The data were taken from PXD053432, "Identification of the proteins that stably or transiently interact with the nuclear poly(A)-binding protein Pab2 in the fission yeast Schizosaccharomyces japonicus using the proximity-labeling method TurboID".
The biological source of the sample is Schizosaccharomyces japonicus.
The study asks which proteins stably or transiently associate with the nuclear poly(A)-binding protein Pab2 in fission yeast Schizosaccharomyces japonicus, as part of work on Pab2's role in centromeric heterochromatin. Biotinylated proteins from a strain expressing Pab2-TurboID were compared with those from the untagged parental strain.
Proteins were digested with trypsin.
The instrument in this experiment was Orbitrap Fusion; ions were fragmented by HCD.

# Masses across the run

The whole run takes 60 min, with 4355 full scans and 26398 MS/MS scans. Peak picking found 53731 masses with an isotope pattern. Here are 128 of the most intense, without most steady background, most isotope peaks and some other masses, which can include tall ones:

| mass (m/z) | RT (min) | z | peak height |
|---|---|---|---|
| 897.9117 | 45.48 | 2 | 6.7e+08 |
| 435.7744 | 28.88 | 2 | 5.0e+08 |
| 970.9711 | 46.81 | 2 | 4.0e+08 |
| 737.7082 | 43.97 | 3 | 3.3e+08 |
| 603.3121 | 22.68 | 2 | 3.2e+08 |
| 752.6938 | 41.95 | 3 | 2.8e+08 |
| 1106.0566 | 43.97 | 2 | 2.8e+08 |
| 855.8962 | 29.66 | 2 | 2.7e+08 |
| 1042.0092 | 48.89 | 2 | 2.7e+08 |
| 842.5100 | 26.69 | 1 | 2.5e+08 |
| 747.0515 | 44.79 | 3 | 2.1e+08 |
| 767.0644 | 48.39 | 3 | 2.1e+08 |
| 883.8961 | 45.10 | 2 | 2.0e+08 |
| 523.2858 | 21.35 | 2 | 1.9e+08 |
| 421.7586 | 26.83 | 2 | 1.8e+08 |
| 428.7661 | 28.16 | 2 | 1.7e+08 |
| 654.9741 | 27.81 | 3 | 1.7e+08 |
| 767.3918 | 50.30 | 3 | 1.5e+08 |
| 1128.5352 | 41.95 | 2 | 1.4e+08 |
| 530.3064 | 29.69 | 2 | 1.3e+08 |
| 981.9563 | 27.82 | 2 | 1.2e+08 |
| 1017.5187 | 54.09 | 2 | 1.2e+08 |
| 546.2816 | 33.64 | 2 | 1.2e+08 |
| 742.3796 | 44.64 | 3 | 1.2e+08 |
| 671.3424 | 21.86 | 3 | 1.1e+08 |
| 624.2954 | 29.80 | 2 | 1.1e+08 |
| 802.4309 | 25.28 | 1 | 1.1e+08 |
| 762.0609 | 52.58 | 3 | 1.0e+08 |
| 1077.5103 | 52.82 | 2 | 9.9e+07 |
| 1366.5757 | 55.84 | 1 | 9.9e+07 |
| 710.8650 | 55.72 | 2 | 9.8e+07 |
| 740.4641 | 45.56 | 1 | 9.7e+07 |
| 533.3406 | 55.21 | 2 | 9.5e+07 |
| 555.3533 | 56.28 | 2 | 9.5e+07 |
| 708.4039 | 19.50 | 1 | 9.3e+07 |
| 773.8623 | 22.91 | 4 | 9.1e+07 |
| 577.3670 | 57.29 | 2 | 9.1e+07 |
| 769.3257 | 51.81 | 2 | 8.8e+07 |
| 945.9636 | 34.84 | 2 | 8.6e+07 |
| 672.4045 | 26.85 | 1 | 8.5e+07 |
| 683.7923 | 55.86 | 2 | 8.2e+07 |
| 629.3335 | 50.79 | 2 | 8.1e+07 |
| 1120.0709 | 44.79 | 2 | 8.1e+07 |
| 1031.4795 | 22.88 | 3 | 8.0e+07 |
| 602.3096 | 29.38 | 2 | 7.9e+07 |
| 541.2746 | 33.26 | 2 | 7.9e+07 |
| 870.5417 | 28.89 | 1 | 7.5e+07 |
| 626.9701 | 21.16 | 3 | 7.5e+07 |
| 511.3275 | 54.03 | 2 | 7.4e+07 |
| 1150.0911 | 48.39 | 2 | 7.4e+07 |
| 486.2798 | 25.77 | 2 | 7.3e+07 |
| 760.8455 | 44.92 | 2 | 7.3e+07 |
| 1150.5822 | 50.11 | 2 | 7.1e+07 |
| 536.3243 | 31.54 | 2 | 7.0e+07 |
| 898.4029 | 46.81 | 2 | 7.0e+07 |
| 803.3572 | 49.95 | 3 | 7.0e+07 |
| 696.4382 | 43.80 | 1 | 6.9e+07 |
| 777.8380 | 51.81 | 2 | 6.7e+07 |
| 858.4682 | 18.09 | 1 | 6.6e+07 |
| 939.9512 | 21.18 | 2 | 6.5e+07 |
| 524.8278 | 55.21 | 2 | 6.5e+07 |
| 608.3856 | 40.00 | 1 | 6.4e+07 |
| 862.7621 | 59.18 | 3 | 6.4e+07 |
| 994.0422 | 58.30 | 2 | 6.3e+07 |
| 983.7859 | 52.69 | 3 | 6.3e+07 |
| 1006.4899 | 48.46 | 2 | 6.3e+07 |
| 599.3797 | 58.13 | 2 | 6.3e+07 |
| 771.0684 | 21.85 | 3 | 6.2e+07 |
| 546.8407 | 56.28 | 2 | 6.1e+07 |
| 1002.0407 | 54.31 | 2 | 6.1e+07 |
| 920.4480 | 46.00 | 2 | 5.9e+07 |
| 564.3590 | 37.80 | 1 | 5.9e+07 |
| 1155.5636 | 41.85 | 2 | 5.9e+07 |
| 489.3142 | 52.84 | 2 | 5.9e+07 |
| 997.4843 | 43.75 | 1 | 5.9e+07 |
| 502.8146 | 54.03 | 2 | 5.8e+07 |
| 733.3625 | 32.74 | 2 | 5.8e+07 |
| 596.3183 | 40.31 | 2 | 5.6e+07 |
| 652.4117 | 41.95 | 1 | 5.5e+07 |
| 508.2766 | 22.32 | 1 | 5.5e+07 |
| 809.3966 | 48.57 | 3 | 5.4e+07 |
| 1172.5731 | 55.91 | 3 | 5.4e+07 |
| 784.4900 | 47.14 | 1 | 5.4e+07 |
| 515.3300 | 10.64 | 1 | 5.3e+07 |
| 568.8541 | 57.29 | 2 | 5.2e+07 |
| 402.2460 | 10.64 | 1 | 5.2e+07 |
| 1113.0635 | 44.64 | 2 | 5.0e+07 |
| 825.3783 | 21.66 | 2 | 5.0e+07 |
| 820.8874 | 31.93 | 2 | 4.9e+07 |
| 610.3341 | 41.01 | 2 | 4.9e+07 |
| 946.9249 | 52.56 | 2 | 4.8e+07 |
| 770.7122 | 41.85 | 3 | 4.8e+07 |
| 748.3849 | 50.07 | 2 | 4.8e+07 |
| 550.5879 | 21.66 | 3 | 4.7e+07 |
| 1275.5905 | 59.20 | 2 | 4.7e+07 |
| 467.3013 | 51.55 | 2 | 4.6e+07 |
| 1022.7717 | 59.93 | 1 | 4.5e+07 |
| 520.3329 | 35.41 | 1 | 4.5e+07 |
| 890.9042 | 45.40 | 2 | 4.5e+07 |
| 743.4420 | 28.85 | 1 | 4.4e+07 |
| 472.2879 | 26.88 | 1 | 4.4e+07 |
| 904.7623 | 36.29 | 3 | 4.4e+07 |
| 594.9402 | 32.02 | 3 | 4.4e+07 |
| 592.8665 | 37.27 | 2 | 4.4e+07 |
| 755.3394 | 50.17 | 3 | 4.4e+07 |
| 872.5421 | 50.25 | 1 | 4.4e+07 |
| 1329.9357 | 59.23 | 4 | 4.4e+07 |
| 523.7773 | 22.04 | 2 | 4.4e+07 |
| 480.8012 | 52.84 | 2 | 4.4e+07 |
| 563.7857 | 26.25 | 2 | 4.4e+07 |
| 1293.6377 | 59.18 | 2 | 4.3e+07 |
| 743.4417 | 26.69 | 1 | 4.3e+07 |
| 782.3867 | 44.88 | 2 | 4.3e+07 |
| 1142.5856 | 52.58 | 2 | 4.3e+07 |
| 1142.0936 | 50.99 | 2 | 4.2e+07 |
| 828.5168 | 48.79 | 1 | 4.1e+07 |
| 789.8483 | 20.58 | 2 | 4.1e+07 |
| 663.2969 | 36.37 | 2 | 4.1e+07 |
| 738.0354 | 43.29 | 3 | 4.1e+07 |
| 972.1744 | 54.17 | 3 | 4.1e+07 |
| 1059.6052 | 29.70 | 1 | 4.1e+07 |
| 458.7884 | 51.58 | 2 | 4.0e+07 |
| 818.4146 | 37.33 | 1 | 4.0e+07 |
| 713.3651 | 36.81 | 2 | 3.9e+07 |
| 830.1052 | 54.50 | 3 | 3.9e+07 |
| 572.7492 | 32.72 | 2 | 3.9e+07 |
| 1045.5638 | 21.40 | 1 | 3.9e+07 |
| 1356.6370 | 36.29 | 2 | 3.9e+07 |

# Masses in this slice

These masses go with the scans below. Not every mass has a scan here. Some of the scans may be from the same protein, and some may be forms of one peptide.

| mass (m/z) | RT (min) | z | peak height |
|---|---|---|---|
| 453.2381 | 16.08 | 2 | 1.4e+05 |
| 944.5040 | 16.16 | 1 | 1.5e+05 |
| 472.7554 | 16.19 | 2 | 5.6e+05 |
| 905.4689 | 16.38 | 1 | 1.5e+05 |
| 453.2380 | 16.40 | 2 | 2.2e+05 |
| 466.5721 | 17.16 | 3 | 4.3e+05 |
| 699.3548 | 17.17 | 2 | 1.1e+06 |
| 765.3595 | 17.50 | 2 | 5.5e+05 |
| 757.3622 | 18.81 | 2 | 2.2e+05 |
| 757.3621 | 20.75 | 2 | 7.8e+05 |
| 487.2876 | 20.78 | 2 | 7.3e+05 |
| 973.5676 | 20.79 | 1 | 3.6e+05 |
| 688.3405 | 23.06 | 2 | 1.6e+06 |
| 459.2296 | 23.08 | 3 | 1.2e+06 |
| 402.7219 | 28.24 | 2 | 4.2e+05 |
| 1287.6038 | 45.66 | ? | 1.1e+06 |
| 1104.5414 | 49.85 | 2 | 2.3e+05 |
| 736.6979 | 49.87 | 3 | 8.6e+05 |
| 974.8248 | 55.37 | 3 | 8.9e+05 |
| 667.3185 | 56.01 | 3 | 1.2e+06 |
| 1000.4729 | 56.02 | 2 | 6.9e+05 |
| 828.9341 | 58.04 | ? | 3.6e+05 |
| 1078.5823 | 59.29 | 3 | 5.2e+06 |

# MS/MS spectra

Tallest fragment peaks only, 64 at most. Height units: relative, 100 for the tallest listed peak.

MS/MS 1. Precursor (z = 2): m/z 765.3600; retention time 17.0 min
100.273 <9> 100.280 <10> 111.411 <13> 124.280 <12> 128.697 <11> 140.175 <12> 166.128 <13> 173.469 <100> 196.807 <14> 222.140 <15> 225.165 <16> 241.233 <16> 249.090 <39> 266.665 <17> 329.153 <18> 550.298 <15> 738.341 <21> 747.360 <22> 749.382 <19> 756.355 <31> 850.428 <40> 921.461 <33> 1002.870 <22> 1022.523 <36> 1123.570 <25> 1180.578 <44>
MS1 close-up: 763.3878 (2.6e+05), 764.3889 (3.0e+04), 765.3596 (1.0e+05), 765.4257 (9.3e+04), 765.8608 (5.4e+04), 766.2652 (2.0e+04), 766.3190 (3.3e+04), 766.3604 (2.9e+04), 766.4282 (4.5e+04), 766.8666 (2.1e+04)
Explained peaks:
  249.090 b2
  749.382 y7
  756.355 precursor-18^2
  850.428 y8
  921.461 y9
  1022.523 y10
  1123.570 y11
  1180.578 y12
Leading candidate: M[Oxidation]TTGTTATEASVTSR - 0.99
Source protein: RNA polymerase II degradation factor 1 (def1, B6K1K5)

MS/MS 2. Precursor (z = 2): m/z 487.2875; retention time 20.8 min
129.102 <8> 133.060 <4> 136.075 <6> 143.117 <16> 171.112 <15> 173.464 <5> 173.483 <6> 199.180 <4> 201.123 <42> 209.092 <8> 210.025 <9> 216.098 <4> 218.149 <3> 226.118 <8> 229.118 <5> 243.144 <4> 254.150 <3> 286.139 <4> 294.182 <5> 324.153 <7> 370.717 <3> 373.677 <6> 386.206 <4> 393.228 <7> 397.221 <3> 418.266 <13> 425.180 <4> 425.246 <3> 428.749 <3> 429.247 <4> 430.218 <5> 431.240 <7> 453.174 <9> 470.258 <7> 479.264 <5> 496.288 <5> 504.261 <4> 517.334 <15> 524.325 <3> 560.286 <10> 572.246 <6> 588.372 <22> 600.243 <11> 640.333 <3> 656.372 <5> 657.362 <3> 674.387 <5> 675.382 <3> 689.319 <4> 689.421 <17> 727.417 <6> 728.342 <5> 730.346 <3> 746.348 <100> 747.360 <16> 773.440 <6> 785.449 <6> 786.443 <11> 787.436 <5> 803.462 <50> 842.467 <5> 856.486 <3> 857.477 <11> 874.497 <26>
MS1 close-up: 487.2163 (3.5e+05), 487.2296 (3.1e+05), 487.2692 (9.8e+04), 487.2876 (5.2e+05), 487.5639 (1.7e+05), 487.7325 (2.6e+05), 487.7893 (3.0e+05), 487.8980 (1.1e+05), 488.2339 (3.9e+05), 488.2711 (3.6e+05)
Explained peaks:
  129.102 y1-18
  143.117 a2
  171.112 b2
  201.123 y2-17
  216.098 internal-NT
  218.149 y2
  386.206 b4
  393.228 y8-18^2
  418.266 y4
  428.749 y9-18^2
  517.334 y5
  588.372 y6
  689.421 y7
  785.449 y8-18
  786.443 y8-17
  803.462 y8
  856.486 y9-18
  857.477 y9-17
  874.497 y9
Leading candidate: VANTAVSLAK - 0.99
Source protein: RNA polymerase II degradation factor 1 (def1, B6K1K5)
Probably co-isolated: DLGEEHFK (2+, m/z 487.73): b2 229.118, b3 286.139, y2 294.182, y3 431.240, y4 560.286, y6 746.348

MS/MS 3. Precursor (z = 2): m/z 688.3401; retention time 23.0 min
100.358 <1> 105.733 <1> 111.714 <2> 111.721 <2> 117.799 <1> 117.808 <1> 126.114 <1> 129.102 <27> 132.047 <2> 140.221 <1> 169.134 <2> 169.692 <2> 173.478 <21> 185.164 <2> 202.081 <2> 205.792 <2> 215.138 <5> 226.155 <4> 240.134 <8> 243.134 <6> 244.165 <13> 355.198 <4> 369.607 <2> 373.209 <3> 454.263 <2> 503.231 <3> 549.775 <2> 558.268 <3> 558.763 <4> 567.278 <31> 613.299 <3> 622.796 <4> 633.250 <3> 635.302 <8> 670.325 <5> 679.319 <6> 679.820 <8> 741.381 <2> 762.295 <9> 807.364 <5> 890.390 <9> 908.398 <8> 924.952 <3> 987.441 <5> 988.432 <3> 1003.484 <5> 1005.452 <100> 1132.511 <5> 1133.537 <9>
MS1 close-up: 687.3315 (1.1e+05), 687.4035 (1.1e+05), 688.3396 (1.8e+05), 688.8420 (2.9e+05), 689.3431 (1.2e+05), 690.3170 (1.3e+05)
Explained peaks:
  129.102 y1-18
  215.138 a2
  226.155 y2-18
  243.134 b2
  244.165 y2
  355.198 y3-18
  373.209 y3
  503.231 y9^2
  558.268 y10-18^2
  558.763 y10-17^2
  567.278 y10^2
  622.796 y11-18^2
  633.250 internal-PTGDFD
  635.302 y5
  679.820 precursor-17^2
  741.381 b7
  807.364 y7
  890.390 y8-18
  908.398 y8
  987.441 y9-18
  988.432 y9-17
  1003.484 b9
  1005.452 y9
  1132.511 b10
  1133.537 y10
Leading candidate: LEKPTGDFDEPK - 0.99
Source protein: RNA polymerase II degradation factor 1 (def1, B6K1K5)

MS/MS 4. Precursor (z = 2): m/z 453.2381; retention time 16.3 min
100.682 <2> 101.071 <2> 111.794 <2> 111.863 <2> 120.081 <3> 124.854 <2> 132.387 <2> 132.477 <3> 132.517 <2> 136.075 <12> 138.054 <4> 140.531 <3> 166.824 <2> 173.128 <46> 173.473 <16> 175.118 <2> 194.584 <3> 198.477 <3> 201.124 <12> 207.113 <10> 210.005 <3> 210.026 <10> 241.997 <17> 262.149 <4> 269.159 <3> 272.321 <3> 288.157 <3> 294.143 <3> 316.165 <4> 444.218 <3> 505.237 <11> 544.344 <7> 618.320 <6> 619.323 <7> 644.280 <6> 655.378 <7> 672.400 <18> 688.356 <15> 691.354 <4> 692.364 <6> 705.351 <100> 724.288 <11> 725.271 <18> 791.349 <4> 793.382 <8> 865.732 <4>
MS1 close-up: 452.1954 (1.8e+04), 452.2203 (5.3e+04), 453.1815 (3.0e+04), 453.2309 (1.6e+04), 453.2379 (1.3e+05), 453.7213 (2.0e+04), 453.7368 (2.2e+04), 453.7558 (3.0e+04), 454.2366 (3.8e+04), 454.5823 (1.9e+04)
Explained peaks:
  173.128 a2
  175.118 y1
  201.124 b2
  262.149 y2
  288.157 b3
  505.237 y4
  618.320 y5
  705.351 y6
Leading candidate: TVSLNESR - 0.98
Source protein: RNA polymerase II degradation factor 1 (def1, B6K1K5)

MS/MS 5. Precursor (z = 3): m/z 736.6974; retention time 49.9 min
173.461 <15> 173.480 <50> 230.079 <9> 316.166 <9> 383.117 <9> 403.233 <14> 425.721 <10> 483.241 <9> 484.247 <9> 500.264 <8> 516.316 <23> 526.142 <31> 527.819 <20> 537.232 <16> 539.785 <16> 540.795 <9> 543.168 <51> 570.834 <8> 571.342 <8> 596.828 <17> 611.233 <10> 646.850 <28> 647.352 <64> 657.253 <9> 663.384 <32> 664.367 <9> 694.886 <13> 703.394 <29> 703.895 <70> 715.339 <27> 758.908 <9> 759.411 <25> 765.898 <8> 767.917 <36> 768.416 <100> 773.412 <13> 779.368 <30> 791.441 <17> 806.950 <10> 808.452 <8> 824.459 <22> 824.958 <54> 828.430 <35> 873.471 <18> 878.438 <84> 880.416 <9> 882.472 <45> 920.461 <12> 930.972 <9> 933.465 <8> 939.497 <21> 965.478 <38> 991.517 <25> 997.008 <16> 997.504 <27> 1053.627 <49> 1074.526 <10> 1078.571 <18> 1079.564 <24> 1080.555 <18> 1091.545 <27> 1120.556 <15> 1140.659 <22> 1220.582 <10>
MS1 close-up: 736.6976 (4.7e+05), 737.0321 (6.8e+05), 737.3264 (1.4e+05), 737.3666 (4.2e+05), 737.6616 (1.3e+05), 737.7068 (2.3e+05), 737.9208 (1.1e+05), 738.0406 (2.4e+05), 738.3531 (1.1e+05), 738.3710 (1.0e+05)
Explained peaks:
  483.241 y9^2
  539.785 y10^2
  543.168 b5-18
  646.850 y12^2
  694.886 y13-17^2
  703.394 y13^2
  715.339 y7
  758.908 y14-18^2
  759.411 y14-17^2
  767.917 y14^2
  824.459 y15^2
  828.430 y8
  873.471 y16-17^2
  965.478 y9
  1078.571 y10
Leading candidate: ESDNDLEITILHISEGHASK - 0.90
Source protein: RNA polymerase II degradation factor 1 (def1, B6K1K5)

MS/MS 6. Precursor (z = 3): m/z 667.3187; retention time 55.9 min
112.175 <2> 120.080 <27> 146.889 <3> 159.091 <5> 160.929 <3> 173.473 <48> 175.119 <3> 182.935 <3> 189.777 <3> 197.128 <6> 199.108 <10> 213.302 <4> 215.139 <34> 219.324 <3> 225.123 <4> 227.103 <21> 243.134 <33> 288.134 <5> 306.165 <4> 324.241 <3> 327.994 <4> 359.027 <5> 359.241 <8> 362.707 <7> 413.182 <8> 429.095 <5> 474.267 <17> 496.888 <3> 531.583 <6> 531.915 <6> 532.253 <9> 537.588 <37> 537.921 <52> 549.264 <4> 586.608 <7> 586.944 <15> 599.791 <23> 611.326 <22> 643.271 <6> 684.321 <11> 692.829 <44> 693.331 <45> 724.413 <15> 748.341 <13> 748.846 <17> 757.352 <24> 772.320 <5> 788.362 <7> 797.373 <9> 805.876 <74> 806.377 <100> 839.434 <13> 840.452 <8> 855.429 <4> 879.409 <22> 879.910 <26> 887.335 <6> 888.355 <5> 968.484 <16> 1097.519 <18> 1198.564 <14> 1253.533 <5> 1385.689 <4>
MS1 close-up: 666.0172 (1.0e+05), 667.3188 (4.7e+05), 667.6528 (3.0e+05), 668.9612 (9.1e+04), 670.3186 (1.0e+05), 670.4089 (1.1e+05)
Explained peaks:
  120.080 Imm-F
  159.091 Imm-W
  175.119 y1
  199.108 internal-PE-28
  215.139 a2
  225.123 b2-18
  227.103 internal-PE
  243.134 b2
  288.134 internal-WT
  306.165 y5^2
  359.241 y3
  362.707 y6^2
  413.182 internal-PEW
  474.267 y4
  537.588 y13^3
  537.921 y13^3 13C
  549.264 y9^2
  586.608 y14^3
  586.944 y14^3 13C
  599.791 y10^2
  611.326 y5
  643.271 internal-PEWTE
  684.321 y11-17^2
  692.829 y11^2
  693.331 y11^2 13C
  724.413 y6
  748.341 y12-18^2
  748.846 y12-17^2
  757.352 y12^2
  797.373 y13-17^2
  805.876 y13^2
  806.377 y13^2 13C
  839.434 y7
  879.409 y14^2
  879.910 y14^2 13C
  968.484 y8
  1097.519 y9
  1198.564 y10
Leading candidate: ELFPEWTEEDLHDALR - 0.99
Source protein: RNA polymerase II degradation factor 1 (def1, B6K1K5)

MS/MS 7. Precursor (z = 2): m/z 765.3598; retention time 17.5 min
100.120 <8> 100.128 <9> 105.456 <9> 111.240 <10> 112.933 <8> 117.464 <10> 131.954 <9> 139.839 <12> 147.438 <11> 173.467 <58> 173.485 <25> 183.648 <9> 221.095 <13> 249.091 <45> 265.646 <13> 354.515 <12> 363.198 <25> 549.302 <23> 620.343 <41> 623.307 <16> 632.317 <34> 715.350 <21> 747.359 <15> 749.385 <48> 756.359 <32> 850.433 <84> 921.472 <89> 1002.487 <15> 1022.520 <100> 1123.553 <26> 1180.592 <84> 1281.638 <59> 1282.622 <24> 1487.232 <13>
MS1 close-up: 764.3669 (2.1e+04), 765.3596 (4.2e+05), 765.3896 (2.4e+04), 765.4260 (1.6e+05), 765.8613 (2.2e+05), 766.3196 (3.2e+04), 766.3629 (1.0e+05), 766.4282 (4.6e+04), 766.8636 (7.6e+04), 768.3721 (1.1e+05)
The same precursor as scan 1. Recurring here: that scan's b2, y7, y8, y9, y10, y11 and y12.
Explained peaks:
  221.095 a2
  249.091 b2
  363.198 y3
  549.302 y5
  620.343 y6
  632.317 y13-18^2
  749.385 y7
  756.359 precursor-18^2
  850.433 y8
  921.472 y9
  1022.520 y10
  1123.553 y11
  1180.592 y12
  1281.638 y13
Leading candidate: M[Oxidation]TTGTTATEASVTSR - 0.99
Source protein: RNA polymerase II degradation factor 1 (def1, B6K1K5)

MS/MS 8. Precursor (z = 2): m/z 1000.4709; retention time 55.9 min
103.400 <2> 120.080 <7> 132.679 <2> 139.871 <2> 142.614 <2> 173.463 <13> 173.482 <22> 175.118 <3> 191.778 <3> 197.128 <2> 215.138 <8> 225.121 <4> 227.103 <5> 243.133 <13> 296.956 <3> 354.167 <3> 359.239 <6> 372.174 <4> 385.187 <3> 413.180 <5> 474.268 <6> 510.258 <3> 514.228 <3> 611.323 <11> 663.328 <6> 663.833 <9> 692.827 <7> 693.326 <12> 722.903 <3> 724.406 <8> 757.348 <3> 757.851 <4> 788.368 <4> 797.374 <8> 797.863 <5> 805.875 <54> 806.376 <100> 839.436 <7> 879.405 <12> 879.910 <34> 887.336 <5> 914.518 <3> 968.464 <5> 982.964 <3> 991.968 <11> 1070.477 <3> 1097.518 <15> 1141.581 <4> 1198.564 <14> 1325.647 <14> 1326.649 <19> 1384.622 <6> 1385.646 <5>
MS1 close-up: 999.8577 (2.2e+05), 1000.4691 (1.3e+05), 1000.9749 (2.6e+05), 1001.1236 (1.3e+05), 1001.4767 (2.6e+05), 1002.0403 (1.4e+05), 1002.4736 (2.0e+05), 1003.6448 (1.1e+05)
The same neutral mass as scan 6, in a different charge state and at about the same time. The peaks in common include that scan's y7, y8, y9, y10, y11^2, y12^2, y13^2 and y14^2.
Explained peaks:
  120.080 Imm-F
  175.118 y1
  215.138 a2
  225.121 b2-18
  227.103 internal-PE
  243.133 b2
  359.239 y3
  413.180 internal-PEW
  474.268 y4
  514.228 internal-PEWT
  611.323 y5
  692.827 y11^2
  724.406 y6
  757.348 y12^2
  757.851 y12^2 13C
  805.875 y13^2
  806.376 y13^2 13C
  839.436 y7
  879.405 y14^2
  968.464 y8
  991.968 precursor-17^2
  1097.518 y9
  1198.564 y10
Leading candidate: ELFPEWTEEDLHDALR - 0.99
Source protein: RNA polymerase II degradation factor 1 (def1, B6K1K5)

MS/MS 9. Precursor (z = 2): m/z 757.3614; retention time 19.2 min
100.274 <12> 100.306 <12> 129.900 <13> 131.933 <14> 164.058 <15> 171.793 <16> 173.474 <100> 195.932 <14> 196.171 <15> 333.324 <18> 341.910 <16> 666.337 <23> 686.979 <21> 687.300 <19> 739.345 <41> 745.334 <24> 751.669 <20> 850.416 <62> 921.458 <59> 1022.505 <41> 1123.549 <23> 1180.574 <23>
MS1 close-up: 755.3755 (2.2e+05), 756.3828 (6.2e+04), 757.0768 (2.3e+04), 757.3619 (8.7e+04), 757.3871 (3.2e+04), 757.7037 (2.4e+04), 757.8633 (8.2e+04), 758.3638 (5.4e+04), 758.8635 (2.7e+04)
Compared with scan 7, the neutral mass is about 16.00 Da lighter. Shared peaks include scan 7's y8, y9, y10, y11 and y12.
Explained peaks:
  850.416 y8
  921.458 y9
  1022.505 y10
  1123.549 y11
  1180.574 y12
Leading candidate: MTTGTTATEASVTSR - 0.90
Source protein: RNA polymerase II degradation factor 1 (def1, B6K1K5)

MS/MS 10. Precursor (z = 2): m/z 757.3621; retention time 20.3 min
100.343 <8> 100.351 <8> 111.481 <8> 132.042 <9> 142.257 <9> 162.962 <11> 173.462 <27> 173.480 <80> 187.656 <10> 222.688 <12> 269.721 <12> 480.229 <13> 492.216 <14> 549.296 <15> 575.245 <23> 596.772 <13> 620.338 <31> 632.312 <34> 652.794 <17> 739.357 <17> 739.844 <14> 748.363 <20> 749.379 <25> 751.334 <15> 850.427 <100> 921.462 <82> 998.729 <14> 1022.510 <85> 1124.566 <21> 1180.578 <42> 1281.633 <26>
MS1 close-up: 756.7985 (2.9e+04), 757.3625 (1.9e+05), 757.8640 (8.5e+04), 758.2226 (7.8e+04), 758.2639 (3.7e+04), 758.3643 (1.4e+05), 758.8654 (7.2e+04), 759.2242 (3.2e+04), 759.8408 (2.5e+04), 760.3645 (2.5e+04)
The same precursor as scan 9. The peaks in common include that scan's y8, y9, y10 and y12.
Explained peaks:
  492.216 b5
  549.296 y5
  575.245 b6-18
  620.338 y6
  632.312 y13-18^2
  748.363 precursor-18^2
  749.379 y7
  850.427 y8
  921.462 y9
  1022.510 y10
  1180.578 y12
  1281.633 y13
Leading candidate: MTTGTTATEASVTSR - 0.99
Source protein: RNA polymerase II degradation factor 1 (def1, B6K1K5)

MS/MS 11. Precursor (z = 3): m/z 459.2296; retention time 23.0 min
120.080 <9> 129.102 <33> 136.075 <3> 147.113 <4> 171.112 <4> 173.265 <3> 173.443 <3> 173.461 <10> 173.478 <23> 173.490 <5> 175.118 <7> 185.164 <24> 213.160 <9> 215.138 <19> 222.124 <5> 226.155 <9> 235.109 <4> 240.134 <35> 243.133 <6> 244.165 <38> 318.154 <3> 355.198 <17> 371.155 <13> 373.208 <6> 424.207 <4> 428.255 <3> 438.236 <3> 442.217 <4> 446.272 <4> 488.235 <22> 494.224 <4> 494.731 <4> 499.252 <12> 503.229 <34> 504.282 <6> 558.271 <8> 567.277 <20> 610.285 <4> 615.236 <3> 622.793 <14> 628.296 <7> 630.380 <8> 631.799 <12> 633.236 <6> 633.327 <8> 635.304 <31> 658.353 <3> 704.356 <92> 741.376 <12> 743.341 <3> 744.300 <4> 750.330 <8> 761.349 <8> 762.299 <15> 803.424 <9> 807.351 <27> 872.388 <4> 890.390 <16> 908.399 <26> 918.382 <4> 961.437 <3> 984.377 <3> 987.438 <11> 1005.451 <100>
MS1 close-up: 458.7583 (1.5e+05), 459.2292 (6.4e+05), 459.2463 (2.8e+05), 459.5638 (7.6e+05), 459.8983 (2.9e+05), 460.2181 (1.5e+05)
The same neutral mass as scan 3, in a different charge state and at about the same time. The peaks in common include that scan's y2, y3, y5, y7, y8, y9, y9^2 and y10^2.
Explained peaks:
  120.080 Imm-F
  129.102 y1-18
  147.113 y1
  215.138 a2
  226.155 y2-18
  243.133 b2
  244.165 y2
  318.154 y5^2
  355.198 y3-18
  371.155 internal-PTGD
  373.208 y3
  488.235 y4
  494.224 y9-18^2
  503.229 y9^2
  558.271 y10-18^2
  567.277 y10^2
  622.793 y11-18^2
  631.799 y11^2
  635.304 y5
  741.376 b7
  750.330 y6
  807.351 y7
  890.390 y8-18
  908.399 y8
  987.438 y9-18
  1005.451 y9
Leading candidate: LEKPTGDFDEPK - 0.99
Source protein: RNA polymerase II degradation factor 1 (def1, B6K1K5)

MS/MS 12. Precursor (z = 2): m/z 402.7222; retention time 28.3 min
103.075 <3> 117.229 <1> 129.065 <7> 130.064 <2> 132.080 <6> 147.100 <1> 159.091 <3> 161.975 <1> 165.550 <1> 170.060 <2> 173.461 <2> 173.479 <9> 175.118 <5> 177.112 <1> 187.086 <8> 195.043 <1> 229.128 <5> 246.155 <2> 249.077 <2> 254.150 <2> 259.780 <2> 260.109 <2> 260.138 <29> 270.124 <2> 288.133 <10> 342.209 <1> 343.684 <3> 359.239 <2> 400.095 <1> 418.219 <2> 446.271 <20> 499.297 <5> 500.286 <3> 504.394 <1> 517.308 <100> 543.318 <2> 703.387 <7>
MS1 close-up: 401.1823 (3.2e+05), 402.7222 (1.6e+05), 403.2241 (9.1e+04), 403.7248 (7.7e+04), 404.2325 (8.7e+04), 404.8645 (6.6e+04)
Explained peaks:
  159.091 Imm-W
  175.118 y1
  229.128 y2-17
  246.155 y2
  260.138 a2
  270.124 b2-18
  288.133 b2
  342.209 y3-17
  343.684 y6-17^2
  359.239 y3
  446.271 y4
  499.297 y5-18
  500.286 y5-17
  517.308 y5
  703.387 y6
Leading candidate: TWASIAR - 0.99
Source protein: RNA polymerase II degradation factor 1 (def1, B6K1K5)

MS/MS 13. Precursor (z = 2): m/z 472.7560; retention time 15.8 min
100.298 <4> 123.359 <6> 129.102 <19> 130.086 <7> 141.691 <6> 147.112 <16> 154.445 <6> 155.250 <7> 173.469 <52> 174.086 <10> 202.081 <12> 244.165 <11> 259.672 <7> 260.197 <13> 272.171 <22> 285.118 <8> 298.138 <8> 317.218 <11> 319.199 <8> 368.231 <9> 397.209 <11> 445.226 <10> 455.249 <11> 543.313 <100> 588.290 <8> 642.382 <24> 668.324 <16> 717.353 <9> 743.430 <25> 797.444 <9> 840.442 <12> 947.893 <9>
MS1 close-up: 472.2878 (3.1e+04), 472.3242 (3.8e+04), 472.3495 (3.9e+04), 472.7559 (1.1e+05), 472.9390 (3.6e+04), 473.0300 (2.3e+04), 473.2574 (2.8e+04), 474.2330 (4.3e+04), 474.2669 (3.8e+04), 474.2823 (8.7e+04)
Explained peaks:
  129.102 y1-18
  130.086 y1-17
  147.112 y1
  174.086 a2
  202.081 b2
  285.118 b3-18
  298.138 internal-PEA
  317.218 y3
  397.209 internal-VPEA
  543.313 y5
  642.382 y6
  743.430 y7
Leading candidate: NSTVPEAVK - 0.99
Source protein: RNA polymerase II degradation factor 1 (def1, B6K1K5)

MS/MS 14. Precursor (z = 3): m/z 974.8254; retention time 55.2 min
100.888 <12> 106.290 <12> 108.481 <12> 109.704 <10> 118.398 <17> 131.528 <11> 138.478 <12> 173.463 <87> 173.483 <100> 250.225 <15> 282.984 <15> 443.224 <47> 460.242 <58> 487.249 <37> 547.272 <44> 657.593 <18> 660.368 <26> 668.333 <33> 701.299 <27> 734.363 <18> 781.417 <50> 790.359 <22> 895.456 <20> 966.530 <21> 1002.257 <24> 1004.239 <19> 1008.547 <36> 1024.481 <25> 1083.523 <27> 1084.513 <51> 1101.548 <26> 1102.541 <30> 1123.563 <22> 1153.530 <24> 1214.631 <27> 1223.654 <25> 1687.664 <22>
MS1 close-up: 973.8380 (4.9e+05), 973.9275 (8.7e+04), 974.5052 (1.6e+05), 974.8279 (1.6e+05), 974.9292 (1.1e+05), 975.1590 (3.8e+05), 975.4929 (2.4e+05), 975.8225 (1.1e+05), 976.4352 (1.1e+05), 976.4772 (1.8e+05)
Explained peaks:
  443.224 b4
  460.242 y4
  487.249 y9^2
  547.272 y5
  660.368 y6
  668.333 b6
  781.417 b7
  895.456 b8
  1008.547 b9
  1083.523 y10-18
  1084.513 y10-17
  1101.548 y10
  1123.563 b10
  1214.631 y11
Leading candidate: ISNQPQLNIDVDEELLQPTDLSPESK - 0.90
Source protein: RNA polymerase II degradation factor 1 (def1, B6K1K5)

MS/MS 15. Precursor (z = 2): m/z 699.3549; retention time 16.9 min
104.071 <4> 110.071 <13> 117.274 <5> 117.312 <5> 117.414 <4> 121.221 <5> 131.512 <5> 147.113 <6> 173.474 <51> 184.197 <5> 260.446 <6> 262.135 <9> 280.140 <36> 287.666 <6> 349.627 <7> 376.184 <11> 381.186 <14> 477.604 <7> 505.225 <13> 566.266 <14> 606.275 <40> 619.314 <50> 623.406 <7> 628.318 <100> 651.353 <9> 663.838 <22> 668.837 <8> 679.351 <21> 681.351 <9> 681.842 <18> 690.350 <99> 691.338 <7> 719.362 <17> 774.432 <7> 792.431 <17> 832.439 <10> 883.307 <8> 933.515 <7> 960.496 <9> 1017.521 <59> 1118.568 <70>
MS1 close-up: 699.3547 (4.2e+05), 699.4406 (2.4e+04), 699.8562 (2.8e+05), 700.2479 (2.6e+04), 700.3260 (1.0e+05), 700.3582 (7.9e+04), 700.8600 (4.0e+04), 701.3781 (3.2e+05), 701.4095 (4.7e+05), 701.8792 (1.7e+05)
Explained peaks:
  110.071 Imm-H
  147.113 y1
  262.135 y2
  280.140 b3
  376.184 y3
  381.186 b4
  505.225 y4
  566.266 b6
  606.275 y5
  619.314 y11-18^2
  628.318 y11^2
  651.353 a7
  663.838 y12^2
  679.351 b7
  690.350 precursor-18^2
  719.362 y6
  774.432 b8-18
  792.431 b8
  832.439 y7
  960.496 y8
  1017.521 y9
  1118.568 y10
Leading candidate: AAHTGQILTENDK - 0.99
Source protein: RNA polymerase II degradation factor 1 (def1, B6K1K5)

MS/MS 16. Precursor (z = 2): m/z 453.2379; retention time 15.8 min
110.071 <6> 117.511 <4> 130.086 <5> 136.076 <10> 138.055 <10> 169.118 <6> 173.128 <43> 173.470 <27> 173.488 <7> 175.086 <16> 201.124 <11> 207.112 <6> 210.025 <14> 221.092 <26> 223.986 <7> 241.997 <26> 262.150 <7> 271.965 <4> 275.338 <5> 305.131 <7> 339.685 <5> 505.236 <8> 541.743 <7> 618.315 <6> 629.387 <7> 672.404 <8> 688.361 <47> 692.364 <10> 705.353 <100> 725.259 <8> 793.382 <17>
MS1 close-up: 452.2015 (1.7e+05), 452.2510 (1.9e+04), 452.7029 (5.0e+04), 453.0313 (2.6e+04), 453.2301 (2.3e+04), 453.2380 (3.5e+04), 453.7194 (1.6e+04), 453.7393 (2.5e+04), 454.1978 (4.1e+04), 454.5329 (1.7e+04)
Same precursor as scan 4. Shared peaks include scan 4's b2, y2, y4, y5 and y6.
Explained peaks:
  173.128 a2
  201.124 b2
  262.150 y2
  505.236 y4
  618.315 y5
  705.353 y6
Leading candidate: TVSLNESR - 0.98
Source protein: RNA polymerase II degradation factor 1 (def1, B6K1K5)

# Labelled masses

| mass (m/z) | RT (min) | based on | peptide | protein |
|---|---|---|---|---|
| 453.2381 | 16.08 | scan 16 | TVSLNESR | def1 |
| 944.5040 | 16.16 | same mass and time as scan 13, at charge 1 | NSTVPEAVK | def1 |
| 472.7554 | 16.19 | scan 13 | NSTVPEAVK | def1 |
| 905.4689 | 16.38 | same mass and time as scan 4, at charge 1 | TVSLNESR | def1 |
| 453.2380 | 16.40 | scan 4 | TVSLNESR | def1 |
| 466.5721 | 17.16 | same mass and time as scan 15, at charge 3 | AAHTGQILTENDK | def1 |
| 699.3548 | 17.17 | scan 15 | AAHTGQILTENDK | def1 |
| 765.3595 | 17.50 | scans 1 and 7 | M[Oxidation]TTGTTATEASVTSR | def1 |
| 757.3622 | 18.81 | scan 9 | MTTGTTATEASVTSR | def1 |
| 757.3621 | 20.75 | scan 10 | MTTGTTATEASVTSR | def1 |
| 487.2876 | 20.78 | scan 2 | VANTAVSLAK | def1 |
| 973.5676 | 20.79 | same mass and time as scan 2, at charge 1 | VANTAVSLAK | def1 |
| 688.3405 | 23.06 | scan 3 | LEKPTGDFDEPK | def1 |
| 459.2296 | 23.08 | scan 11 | LEKPTGDFDEPK | def1 |
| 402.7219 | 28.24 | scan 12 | TWASIAR | def1 |
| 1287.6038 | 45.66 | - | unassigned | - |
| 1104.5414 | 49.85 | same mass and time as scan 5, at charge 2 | ESDNDLEITILHISEGHASK | def1 |
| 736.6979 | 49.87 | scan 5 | ESDNDLEITILHISEGHASK | def1 |
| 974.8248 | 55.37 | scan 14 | ISNQPQLNIDVDEELLQPTDLSPESK | def1 |
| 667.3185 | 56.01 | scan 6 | ELFPEWTEEDLHDALR | def1 |
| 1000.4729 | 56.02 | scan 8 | ELFPEWTEEDLHDALR | def1 |
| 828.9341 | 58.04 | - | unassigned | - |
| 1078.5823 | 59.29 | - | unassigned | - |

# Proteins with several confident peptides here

- Scans 1, 2, 3, 4, 5, 6, 7, 8, 9, 10, 11, 12, 13, 14, 15 and 16: 10 peptides of RNA polymerase II degradation factor 1 (def1, B6K1K5). These scans cover residues 38-63, 69-104, 128-135, 151-159, 170-219 and 234-240 of its 885 residues.